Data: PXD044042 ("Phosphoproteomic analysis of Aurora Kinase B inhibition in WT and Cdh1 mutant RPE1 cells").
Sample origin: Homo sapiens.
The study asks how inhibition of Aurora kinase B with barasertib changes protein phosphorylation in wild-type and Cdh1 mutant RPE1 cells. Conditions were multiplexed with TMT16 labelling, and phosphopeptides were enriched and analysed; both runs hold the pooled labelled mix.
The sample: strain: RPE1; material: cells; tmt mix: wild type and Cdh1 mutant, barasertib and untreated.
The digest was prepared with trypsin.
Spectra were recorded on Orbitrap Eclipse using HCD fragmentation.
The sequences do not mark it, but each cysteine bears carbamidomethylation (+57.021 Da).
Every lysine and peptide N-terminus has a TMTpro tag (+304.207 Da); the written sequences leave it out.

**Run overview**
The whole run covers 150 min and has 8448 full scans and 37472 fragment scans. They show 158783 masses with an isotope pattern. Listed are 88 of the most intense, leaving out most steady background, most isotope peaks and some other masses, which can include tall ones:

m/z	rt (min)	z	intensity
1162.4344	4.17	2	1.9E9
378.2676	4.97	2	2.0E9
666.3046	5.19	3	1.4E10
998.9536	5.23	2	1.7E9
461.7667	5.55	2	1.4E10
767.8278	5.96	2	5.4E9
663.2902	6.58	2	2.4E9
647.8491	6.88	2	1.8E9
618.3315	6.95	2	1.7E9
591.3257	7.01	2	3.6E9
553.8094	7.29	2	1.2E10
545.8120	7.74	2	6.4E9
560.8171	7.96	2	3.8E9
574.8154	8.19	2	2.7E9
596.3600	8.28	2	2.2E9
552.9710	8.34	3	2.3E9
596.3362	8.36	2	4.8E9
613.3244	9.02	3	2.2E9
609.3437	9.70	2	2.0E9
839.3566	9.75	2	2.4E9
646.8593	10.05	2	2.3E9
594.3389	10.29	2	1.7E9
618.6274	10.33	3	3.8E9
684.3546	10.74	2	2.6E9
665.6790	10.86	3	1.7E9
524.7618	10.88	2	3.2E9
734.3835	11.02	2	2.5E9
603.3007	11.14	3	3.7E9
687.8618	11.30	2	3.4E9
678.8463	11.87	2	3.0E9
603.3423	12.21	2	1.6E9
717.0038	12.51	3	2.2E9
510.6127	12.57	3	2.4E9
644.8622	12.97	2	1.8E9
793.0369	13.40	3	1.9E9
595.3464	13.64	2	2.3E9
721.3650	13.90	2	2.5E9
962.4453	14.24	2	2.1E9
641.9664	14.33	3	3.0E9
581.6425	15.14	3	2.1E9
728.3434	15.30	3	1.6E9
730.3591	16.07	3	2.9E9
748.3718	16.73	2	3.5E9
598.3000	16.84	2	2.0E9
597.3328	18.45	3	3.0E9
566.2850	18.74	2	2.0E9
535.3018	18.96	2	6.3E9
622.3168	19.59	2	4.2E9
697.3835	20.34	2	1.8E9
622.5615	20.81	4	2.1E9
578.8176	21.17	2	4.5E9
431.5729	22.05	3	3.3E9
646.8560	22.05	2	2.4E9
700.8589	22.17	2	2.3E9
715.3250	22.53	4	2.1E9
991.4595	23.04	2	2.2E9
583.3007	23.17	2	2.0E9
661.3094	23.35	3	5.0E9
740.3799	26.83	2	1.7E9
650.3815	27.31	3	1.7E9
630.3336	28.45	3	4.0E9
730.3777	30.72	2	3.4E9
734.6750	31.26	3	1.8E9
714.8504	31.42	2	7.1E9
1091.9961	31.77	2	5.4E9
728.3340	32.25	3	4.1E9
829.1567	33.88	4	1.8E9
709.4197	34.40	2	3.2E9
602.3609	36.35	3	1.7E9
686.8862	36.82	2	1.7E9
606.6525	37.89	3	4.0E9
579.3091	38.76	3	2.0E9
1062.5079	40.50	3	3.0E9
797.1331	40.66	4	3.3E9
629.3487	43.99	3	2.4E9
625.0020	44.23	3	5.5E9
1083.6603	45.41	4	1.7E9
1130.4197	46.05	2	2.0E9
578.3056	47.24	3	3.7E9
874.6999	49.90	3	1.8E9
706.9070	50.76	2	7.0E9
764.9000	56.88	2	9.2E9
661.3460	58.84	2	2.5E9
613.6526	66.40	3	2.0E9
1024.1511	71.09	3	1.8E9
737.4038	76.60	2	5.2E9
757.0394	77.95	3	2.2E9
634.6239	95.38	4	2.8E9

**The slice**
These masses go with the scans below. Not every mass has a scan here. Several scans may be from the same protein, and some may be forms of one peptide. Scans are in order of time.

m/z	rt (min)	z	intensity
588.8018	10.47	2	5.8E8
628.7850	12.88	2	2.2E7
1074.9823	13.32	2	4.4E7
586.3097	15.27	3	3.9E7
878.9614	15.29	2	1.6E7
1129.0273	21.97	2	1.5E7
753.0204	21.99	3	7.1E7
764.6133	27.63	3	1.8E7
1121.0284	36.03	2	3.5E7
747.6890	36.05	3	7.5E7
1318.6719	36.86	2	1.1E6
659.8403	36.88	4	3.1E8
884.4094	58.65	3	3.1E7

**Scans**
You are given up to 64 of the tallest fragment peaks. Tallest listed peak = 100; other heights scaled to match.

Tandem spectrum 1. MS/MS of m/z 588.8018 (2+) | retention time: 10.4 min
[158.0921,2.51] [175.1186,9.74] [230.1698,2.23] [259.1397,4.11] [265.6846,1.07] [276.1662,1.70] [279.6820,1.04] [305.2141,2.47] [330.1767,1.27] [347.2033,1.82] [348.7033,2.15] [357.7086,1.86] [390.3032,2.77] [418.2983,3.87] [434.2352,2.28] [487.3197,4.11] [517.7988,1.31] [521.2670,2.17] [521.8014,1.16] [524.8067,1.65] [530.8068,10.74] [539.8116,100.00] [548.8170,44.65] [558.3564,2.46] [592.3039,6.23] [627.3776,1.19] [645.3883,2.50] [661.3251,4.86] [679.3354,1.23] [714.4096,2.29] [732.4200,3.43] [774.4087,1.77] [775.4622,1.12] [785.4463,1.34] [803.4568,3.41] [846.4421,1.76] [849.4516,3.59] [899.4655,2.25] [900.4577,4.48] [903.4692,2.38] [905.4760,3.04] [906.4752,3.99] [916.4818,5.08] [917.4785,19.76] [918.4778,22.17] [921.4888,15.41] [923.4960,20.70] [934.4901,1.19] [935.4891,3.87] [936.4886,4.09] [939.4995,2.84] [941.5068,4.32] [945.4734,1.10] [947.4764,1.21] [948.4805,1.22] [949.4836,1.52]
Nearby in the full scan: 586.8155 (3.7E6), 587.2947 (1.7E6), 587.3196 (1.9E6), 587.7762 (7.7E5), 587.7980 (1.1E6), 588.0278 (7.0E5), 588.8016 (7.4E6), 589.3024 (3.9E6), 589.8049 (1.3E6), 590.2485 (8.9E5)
Possible sequences:
* IS[Phospho]ASSATR [0.99]
Fragment ions:
- 158.09: y1-NH3
- 175.12: y1
- 259.14: y2-NH3
- 276.17: y2
- 305.21: whole tag
- 330.18: y3-NH3
- 347.20: y3
- 390.30: a1
- 418.30: b1
- 434.24: y4
- 487.32: b2-H3PO4
- 521.27: y5
- 539.81: parent-H3PO4^2+
- 558.36: b3-H3PO4
- 592.30: y6
- 645.39: b4-H3PO4
- 661.33: y7-H3PO4
- 732.42: b5-H3PO4
- 803.46: b6-H3PO4

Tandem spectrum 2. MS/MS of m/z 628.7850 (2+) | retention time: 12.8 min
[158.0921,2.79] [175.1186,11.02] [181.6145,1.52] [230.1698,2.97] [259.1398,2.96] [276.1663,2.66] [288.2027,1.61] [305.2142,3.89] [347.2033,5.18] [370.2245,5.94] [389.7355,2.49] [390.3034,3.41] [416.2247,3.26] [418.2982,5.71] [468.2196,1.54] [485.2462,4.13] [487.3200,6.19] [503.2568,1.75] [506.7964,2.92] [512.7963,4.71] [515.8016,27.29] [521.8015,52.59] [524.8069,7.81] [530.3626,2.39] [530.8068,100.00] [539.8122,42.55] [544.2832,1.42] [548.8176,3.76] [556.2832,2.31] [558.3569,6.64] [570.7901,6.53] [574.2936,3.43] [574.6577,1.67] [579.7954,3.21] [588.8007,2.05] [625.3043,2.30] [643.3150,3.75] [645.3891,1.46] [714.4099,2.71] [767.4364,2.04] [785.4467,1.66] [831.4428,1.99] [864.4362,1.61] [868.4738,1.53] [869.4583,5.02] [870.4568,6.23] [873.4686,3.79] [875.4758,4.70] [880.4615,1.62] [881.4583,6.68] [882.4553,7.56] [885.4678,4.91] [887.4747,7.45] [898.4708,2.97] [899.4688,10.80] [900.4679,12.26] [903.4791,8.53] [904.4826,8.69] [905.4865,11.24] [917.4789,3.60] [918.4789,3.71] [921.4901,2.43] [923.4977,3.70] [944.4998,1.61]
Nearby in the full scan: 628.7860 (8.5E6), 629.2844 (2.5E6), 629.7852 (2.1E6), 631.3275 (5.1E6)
Against scan 1, the neutral mass is about 79.97 Da heavier. Recurring here: that scan's b1, y1, y2 and y3.
Possible sequences:
* IS[Phospho]ASS[Phospho]ATR [0.90]
Fragment ions:
- 158.09: y1-NH3
- 175.12: y1
- 259.14: y2-NH3
- 276.17: y2
- 305.21: whole tag
- 347.20: y3
- 390.30: a1
- 416.22: y4-H3PO4
- 418.30: b1
- 487.32: b2-H3PO4
- 503.26: y5-H3PO4
- 558.36: b3-H3PO4
- 574.29: y6-H3PO4
- 579.80: parent-H3PO4^2+
- 645.39: b4-H3PO4

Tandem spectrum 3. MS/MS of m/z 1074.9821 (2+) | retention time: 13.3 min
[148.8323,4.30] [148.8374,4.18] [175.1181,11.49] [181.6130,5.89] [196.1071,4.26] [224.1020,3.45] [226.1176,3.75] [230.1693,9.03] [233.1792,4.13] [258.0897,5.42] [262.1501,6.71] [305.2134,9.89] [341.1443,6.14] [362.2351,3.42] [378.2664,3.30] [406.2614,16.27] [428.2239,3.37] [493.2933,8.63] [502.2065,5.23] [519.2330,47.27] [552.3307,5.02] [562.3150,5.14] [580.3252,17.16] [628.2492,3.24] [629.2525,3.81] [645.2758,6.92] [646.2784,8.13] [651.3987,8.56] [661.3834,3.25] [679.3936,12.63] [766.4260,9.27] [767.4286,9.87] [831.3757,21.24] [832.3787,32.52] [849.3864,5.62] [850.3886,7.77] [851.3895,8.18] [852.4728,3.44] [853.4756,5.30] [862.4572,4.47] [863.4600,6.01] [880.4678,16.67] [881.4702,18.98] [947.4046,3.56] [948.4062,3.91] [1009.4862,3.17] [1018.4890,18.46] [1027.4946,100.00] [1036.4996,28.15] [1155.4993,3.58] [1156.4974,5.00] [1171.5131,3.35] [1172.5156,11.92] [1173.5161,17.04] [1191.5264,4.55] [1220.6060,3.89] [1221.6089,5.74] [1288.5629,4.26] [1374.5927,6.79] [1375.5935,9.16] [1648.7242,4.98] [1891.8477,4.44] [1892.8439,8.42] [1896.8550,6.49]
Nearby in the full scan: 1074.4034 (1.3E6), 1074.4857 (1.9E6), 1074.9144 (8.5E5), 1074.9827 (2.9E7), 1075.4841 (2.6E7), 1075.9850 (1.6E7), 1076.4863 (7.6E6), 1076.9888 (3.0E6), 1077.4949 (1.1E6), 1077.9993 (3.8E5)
Possible sequences:
* TSSVSNPQDSVGS[Phospho]PCSR [0.98]
Fragment ions:
- 175.12: y1
- 262.15: y2
- 305.21: whole tag
- 341.14: PQD internal
- 378.27: a1
- 406.26: b1
- 493.29: b2
- 502.21: y4-NH3
- 519.23: y4
- 552.33: a3
- 562.32: b3-H2O
- 580.33: b3
- 645.28: y6-H3PO4
- 651.40: a4
- 661.38: b4-H2O
- 679.39: b4
- 766.43: b5
- 831.38: y8-H3PO4
- 852.47: a6
- 862.46: b6-H2O
- 880.47: b6
- 1171.51: y11-H3PO4
- 1220.61: b9
- 1221.61: b9 iso1

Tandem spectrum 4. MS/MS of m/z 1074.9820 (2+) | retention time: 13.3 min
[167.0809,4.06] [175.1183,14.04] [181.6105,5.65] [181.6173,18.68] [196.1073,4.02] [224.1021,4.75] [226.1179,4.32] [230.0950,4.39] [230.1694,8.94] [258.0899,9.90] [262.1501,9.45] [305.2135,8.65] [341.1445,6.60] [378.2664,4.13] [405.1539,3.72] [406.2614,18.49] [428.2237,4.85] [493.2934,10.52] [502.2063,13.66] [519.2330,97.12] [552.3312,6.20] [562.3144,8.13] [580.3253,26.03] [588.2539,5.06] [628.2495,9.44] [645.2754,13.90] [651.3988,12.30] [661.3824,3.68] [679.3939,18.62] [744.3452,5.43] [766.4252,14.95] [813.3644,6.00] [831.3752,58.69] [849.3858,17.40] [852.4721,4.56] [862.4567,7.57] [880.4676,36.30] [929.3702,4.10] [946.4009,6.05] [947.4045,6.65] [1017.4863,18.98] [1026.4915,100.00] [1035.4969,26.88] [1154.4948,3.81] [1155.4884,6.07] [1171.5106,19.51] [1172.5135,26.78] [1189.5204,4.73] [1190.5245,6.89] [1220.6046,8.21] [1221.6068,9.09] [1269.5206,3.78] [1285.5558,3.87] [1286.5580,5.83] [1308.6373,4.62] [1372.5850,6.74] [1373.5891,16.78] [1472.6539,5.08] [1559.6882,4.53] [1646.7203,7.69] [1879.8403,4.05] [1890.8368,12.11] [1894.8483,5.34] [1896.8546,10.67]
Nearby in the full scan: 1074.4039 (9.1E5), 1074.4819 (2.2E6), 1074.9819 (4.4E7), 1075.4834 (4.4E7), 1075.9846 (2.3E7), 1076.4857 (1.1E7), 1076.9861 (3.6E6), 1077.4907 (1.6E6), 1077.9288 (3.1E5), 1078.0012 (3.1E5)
The same precursor as scan 3 and at about the same time. Shared peaks include scan 3's b3, b4, b5, b6, b9, y1, y2 and y4.
Possible sequences:
* TSSVSNPQDSVGS[Phospho]PCSR [0.99]
Fragment ions:
- 175.12: y1
- 226.12: PQ internal
- 230.10: PC-CO internal
- 258.09: PC internal
- 262.15: y2
- 305.21: whole tag
- 341.14: PQD internal
- 378.27: a1
- 405.15: y3-NH3
- 406.26: b1
- 493.29: b2
- 502.21: y4-NH3
- 519.23: y4
- 552.33: a3
- 562.31: b3-H2O
- 580.33: b3
- 588.25: y5-H3PO4
- 645.28: y6-H3PO4
- 651.40: a4
- 661.38: b4-H2O
- 679.39: b4
- 744.35: y7-H3PO4
- 766.43: b5
- 831.38: y8-H3PO4
- 852.47: a6
- 862.46: b6-H2O
- 880.47: b6
- 946.40: y9-H3PO4
- 947.40: y9-H3PO4 iso1
- 1171.51: y11-H3PO4
- 1172.51: y11-H3PO4 iso1
- 1220.60: b9
- 1221.61: b9 iso1
- 1285.56: y12-H3PO4
- 1286.56: y12-H3PO4 iso1
- 1372.59: y13-H3PO4

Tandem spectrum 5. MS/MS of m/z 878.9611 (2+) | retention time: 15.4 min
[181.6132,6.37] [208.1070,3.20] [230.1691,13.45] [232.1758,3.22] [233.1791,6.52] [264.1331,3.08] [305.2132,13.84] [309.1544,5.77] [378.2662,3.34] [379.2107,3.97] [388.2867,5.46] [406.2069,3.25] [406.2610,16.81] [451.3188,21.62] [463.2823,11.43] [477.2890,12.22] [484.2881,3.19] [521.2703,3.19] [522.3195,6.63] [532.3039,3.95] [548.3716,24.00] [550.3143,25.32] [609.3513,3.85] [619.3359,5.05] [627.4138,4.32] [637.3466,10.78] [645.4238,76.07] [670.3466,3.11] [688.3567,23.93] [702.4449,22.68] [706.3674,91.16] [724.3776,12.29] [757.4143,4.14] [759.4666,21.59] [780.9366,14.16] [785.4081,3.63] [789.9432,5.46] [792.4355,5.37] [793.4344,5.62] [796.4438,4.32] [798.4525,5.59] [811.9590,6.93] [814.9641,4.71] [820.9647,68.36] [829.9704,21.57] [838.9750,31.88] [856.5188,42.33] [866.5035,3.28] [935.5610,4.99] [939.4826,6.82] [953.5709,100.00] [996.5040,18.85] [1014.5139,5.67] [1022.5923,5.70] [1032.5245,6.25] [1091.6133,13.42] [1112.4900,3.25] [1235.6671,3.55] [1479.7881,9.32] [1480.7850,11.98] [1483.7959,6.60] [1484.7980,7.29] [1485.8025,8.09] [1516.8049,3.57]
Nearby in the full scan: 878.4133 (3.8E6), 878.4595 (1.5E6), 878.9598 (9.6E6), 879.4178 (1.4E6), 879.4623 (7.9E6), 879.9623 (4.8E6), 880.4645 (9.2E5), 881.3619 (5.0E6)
Possible sequences:
* TGSSS[Phospho]PPGGPPK [0.99]
Fragment ions:
- 305.21: whole tag
- 309.15: PPGG internal
- 378.27: a1
- 406.21: PPGGP internal
- 406.26: b1
- 451.32: y1
- 463.28: b2
- 477.29: y7^2+
- 522.32: a3
- 532.30: b3-H2O
- 548.37: y2
- 550.31: b3
- 609.35: a4
- 619.34: b4-H2O
- 627.41: y3-H2O
- 637.35: b4
- 645.42: y3
- 702.44: y4
- 706.37: b5-H3PO4
- 759.47: y5
- 829.97: parent-H3PO4^2+
- 856.52: y6
- 953.57: y7
- 1014.51: b9-H3PO4
- 1022.59: y8-H3PO4
- 1112.49: b9

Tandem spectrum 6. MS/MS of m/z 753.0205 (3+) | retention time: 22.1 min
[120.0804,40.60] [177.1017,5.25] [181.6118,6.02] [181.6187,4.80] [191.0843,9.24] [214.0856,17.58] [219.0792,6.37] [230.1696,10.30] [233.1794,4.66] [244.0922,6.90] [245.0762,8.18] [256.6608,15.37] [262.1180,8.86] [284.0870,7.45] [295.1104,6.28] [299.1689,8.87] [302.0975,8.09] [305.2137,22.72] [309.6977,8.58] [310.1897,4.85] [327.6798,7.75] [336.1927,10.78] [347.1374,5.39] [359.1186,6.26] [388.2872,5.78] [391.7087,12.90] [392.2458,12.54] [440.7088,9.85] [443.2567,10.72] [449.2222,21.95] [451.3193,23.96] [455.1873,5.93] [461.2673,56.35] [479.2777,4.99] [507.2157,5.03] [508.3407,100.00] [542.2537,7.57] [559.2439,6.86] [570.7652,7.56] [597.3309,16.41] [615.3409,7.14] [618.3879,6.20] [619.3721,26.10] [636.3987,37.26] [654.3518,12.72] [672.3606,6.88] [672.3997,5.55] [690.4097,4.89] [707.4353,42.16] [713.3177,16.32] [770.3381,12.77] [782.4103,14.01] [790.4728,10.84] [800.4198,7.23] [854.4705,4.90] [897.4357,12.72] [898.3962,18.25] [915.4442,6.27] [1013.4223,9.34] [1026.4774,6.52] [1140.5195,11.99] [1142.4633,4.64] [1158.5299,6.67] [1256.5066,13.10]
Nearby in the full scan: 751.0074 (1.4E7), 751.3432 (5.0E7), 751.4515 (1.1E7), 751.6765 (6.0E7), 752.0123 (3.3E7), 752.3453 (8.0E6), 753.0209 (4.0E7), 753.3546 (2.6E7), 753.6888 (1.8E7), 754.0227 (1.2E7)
Possible sequences:
* SS[Phospho]PGGQDEGGFM[Oxidation]AQGK [0.99]
Fragment ions:
- 120.08: immonium F
- 191.08: M[Oxidation]A-CO internal
- 219.08: M[Oxidation]A internal
- 244.09: QD internal
- 245.08: DE internal
- 262.12: GGF internal
- 284.09: DEG-H2O internal
- 295.11: FM[Oxidation] internal
- 302.10: DEG internal
- 305.21: whole tag
- 310.19: y3-NH3^2+
- 347.14: M[Oxidation]AQ internal
- 359.12: DEGG internal
- 392.25: b1
- 451.32: y1
- 455.19: PGGQD internal
- 461.27: b2-H3PO4
- 508.34: y2
- 559.24: b2
- 615.34: b4-H3PO4
- 618.39: y3-H2O
- 619.37: y3-NH3
- 636.40: y3
- 672.36: b5-H3PO4
- 690.41: y4-NH3
- 707.44: y4
- 713.32: b4
- 770.34: b5
- 790.47: y5-CH4SO
- 800.42: b6-H3PO4
- 854.47: y5
- 898.40: b6
- 915.44: b7-H3PO4
- 1013.42: b7
- 1142.46: b8
- 1158.53: b10-H3PO4
- 1256.51: b10

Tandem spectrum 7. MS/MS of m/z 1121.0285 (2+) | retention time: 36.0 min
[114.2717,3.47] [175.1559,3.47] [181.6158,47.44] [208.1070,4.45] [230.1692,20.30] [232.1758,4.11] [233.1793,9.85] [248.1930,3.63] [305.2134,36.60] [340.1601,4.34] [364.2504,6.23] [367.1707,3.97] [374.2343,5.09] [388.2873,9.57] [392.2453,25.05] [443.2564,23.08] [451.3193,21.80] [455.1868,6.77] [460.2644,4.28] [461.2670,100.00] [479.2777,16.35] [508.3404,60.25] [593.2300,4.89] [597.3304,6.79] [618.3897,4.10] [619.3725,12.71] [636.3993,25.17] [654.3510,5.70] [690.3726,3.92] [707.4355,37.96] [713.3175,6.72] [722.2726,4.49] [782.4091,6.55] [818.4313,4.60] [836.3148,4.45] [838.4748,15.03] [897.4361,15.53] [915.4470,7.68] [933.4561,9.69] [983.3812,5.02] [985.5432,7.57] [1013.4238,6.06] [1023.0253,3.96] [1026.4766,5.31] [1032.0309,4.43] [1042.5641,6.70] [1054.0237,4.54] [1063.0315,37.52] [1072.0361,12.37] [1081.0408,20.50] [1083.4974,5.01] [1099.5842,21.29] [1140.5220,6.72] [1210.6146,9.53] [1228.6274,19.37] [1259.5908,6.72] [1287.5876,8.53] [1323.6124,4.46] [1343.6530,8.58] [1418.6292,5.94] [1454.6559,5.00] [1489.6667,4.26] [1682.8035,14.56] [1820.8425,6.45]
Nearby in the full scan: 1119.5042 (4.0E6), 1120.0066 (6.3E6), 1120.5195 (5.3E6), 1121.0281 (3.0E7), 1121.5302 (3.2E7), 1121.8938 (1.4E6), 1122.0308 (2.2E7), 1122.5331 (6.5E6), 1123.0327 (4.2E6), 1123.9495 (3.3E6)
Relative to scan 6, this peptide measures about 16.00 Da lighter. Shared peaks include that scan's b1, b4, b7, y1, y2, y3 and y4. Shifted by that mass: scan 6's y5 to 838.47.
Possible sequences:
* SS[Phospho]PGGQDEGGFMAQGK [0.98]
Fragment ions:
- 305.21: whole tag
- 340.16: PGGQ internal
- 364.25: a1
- 392.25: b1
- 451.32: y1
- 455.19: PGGQD internal
- 461.27: b2-H3PO4
- 508.34: y2
- 618.39: y3-H2O
- 619.37: y3-NH3
- 636.40: y3
- 707.44: y4
- 713.32: b4
- 838.47: y5
- 915.45: b7-H3PO4
- 985.54: y6
- 1013.42: b7
- 1042.56: y7
- 1072.04: parent-H3PO4^2+
- 1099.58: y8
- 1210.61: y9-H2O
- 1228.63: y9
- 1343.65: y10
- 1682.80: y14

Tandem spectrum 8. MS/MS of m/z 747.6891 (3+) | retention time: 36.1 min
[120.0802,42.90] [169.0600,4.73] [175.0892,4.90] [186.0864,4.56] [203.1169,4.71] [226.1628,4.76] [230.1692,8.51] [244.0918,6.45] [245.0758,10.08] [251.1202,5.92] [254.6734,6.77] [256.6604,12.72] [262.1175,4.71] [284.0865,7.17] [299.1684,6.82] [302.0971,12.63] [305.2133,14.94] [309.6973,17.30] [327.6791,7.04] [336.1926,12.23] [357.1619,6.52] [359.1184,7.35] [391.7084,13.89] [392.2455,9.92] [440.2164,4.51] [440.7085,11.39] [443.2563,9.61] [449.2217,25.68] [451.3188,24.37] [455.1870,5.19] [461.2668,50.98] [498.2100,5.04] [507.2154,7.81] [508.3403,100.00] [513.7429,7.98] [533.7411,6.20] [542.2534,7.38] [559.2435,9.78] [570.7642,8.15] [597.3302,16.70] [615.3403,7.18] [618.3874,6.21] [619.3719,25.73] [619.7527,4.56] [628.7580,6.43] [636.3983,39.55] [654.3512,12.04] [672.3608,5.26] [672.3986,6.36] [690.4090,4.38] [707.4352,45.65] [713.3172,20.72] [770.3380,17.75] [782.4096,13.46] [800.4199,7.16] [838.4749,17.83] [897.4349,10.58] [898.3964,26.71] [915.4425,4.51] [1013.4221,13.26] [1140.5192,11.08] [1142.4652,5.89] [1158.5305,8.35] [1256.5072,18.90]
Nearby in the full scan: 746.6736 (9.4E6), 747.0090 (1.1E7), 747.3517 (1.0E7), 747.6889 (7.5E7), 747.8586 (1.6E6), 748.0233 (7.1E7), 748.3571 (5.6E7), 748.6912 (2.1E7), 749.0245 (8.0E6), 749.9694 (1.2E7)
The same neutral mass as scan 7, in a different charge state and at about the same time. The peaks in common include scan 7's b1, b4, b7, y1, y2, y3, y4 and y5.
Possible sequences:
* SS[Phospho]PGGQDEGGFMAQGK [0.98]
Fragment ions:
- 120.08: immonium F
- 186.09: GQ internal
- 226.16: y1^2+
- 244.09: QD internal
- 245.08: DE internal
- 254.67: y2^2+
- 262.12: GGF internal
- 284.09: DEG-H2O internal
- 302.10: DEG internal
- 305.21: whole tag
- 359.12: DEGG internal
- 392.25: b1
- 451.32: y1
- 455.19: PGGQD internal
- 461.27: b2-H3PO4
- 508.34: y2
- 559.24: b2
- 615.34: b4-H3PO4
- 618.39: y3-H2O
- 619.37: y3-NH3
- 636.40: y3
- 672.36: b5-H3PO4
- 690.41: y4-NH3
- 707.44: y4
- 713.32: b4
- 770.34: b5
- 800.42: b6-H3PO4
- 838.47: y5
- 898.40: b6
- 915.44: b7-H3PO4
- 1013.42: b7
- 1142.47: b8
- 1158.53: b10-H3PO4
- 1256.51: b10

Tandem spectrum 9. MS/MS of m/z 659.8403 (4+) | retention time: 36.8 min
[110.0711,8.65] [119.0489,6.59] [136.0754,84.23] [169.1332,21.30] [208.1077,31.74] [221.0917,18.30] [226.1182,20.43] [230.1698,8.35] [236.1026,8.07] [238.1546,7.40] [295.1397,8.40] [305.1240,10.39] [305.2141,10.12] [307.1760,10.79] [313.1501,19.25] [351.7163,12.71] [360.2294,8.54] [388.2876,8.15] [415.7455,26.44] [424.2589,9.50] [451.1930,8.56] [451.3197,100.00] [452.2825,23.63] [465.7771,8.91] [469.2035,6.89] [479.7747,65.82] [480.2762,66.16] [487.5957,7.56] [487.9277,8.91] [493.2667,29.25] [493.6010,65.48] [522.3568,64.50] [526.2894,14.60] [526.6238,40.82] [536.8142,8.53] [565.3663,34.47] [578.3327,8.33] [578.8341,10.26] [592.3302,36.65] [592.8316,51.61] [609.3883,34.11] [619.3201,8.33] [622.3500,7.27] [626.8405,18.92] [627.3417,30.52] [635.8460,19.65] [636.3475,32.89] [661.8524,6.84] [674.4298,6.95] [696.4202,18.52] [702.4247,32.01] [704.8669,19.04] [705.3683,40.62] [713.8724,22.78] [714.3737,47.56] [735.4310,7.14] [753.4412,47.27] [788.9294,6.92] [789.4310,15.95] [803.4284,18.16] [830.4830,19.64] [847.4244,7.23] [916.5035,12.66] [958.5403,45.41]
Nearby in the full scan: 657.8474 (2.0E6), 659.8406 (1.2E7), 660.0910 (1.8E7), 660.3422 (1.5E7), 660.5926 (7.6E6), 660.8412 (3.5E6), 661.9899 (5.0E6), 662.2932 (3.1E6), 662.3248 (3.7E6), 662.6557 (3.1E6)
Possible sequences:
* FIHQQPQSSS[Phospho]PVYGSSAK [0.70]
* FIHQQPQSS[Phospho]SPVYGSSAK [0.15]
* FIHQQPQS[Phospho]SSPVYGSSAK [0.10]
These differ only in where the modification sits.
Fragment ions for the leading candidate:
- 110.07: immonium H
- 136.08: immonium Y
- 221.09: YG internal
- 226.12: QP internal
- 295.14: PQS-H2O internal
- 305.21: whole tag
- 313.15: PQS internal
- 351.72: b3^2+
- 415.75: b4^2+
- 451.32: y1
- 452.28: b1
- 479.77: b5^2+
- 480.28: b5^2+ iso1
- 522.36: y2
- 565.37: b2
- 592.33: b7^2+
- 592.83: b7^2+ iso1
- 609.39: y3
- 626.84: b8-H2O^2+
- 635.85: b8^2+
- 674.43: a3
- 696.42: y4
- 702.42: b3
- 713.87: b10-H3PO4^2+
- 735.43: y5-H2O
- 753.44: y5
- 830.48: b4
- 916.50: y6
- 958.54: b5

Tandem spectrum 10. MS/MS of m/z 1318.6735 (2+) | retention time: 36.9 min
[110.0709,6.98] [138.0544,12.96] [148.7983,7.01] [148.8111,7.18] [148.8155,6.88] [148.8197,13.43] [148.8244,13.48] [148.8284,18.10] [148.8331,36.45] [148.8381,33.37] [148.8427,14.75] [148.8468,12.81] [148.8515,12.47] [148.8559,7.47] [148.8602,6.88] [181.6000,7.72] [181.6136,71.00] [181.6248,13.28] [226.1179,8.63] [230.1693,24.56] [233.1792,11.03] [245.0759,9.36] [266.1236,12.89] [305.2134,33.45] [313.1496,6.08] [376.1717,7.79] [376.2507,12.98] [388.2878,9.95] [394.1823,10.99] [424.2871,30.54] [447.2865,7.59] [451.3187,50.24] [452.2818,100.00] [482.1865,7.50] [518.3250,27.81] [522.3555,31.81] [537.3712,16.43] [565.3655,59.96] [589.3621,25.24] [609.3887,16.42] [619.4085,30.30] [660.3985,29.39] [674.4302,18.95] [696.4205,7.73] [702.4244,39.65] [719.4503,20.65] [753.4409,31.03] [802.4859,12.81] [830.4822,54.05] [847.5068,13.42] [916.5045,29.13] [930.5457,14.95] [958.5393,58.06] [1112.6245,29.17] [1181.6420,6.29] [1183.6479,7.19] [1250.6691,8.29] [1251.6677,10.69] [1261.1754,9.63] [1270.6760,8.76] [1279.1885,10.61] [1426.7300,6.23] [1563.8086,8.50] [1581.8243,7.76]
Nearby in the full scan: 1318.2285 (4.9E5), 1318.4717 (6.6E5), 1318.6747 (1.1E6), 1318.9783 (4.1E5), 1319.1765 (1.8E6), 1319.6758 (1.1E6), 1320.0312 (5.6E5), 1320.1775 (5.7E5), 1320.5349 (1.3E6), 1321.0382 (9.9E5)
Possible sequences:
* FIHQQPQSSS[Phospho]PVYGSSAK [0.90]
* FIHQQPQSS[Phospho]SPVYGSSAK [0.05]
These differ only in where the modification sits.
Fragment ions for the leading candidate:
- 110.07: immonium H
- 226.12: QP internal
- 266.12: HQ internal
- 305.21: whole tag
- 313.15: PQS internal
- 394.18: HQQ internal
- 424.29: a1
- 451.32: y1
- 452.28: b1
- 522.36: y2
- 537.37: a2
- 565.37: b2
- 609.39: y3
- 674.43: a3
- 696.42: y4
- 702.42: b3
- 753.44: y5
- 802.49: a4
- 830.48: b4
- 916.50: y6
- 930.55: a5
- 958.54: b5
- 1112.62: y8
- 1181.64: y9-H3PO4
- 1183.65: b7
- 1270.68: b8
- 1426.73: b10-H3PO4

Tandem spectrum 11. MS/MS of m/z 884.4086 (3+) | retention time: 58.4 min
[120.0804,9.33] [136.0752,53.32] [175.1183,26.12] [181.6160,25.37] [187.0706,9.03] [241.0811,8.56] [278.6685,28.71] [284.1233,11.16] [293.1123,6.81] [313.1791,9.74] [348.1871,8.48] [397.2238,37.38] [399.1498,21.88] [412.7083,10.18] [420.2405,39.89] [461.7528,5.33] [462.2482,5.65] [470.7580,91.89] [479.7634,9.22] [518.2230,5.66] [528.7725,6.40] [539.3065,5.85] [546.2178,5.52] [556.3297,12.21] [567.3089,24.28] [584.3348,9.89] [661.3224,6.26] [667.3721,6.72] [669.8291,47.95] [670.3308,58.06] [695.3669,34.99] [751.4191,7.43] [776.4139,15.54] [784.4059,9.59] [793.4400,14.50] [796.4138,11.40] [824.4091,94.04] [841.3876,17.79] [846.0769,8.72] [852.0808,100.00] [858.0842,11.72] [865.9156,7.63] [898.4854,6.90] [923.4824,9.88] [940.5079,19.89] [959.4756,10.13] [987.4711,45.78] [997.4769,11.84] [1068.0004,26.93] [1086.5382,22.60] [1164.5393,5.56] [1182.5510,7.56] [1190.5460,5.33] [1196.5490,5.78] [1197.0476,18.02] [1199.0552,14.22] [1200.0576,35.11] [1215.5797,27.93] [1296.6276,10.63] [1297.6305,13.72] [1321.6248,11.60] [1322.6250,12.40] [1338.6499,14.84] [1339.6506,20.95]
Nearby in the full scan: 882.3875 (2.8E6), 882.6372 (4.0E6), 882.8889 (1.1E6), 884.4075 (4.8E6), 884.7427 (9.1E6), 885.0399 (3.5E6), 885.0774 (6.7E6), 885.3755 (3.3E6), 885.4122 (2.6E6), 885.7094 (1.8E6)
Possible sequences:
* DFQEYVEPGEDFPAS[Phospho]PQRR [0.99]
Fragment ions:
- 120.08: immonium F
- 136.08: immonium Y
- 175.12: y1
- 187.07: GE internal
- 278.67: y4^2+
- 284.12: EPG internal
- 293.11: EY internal
- 313.18: y5-H3PO4^2+
- 397.22: y7-H3PO4^2+
- 399.15: PGED internal
- 420.24: b1
- 470.76: y8-H3PO4^2+
- 546.22: PGEDF internal
- 556.33: y4
- 567.31: b2
- 667.37: a3
- 669.83: y12-H3PO4^2+
- 670.33: y12-H3PO4^2+ iso1
- 695.37: b3
- 793.44: y7-H3PO4
- 796.41: a4
- 824.41: b4
- 940.51: y8-H3PO4
- 959.48: a5
- 987.47: b5
- 1086.54: b6
- 1215.58: b7
- 1338.65: y12-H3PO4
- 1339.65: y12-H3PO4 iso1

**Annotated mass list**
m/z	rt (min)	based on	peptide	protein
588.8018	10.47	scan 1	IS[Phospho]ASSATR	PXN
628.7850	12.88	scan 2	IS[Phospho]ASS[Phospho]ATR	PXN
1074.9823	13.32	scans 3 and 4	TSSVSNPQDSVGS[Phospho]PCSR	PXN
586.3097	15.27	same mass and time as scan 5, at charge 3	TGSSS[Phospho]PPGGPPK	PXN
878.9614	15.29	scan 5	TGSSS[Phospho]PPGGPPK	PXN
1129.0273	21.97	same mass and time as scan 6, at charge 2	SS[Phospho]PGGQDEGGFM[Oxidation]AQGK	PXN
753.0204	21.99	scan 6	SS[Phospho]PGGQDEGGFM[Oxidation]AQGK	PXN
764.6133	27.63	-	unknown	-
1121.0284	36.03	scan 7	SS[Phospho]PGGQDEGGFMAQGK	PXN
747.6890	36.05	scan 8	SS[Phospho]PGGQDEGGFMAQGK	PXN
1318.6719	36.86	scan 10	FIHQQPQSSS[Phospho]PVYGSSAK (site uncertain)	PXN
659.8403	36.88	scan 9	FIHQQPQSSS[Phospho]PVYGSSAK (site uncertain)	PXN
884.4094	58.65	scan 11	DFQEYVEPGEDFPAS[Phospho]PQRR	DYNC1LI1

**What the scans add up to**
- Scans 1, 2, 3, 4, 5, 6, 7, 8, 9 and 10: 5 peptides of Paxillin (PXN, P49023). These scans cover residues 76-110, 257-264 and 302-329 of its 591 residues.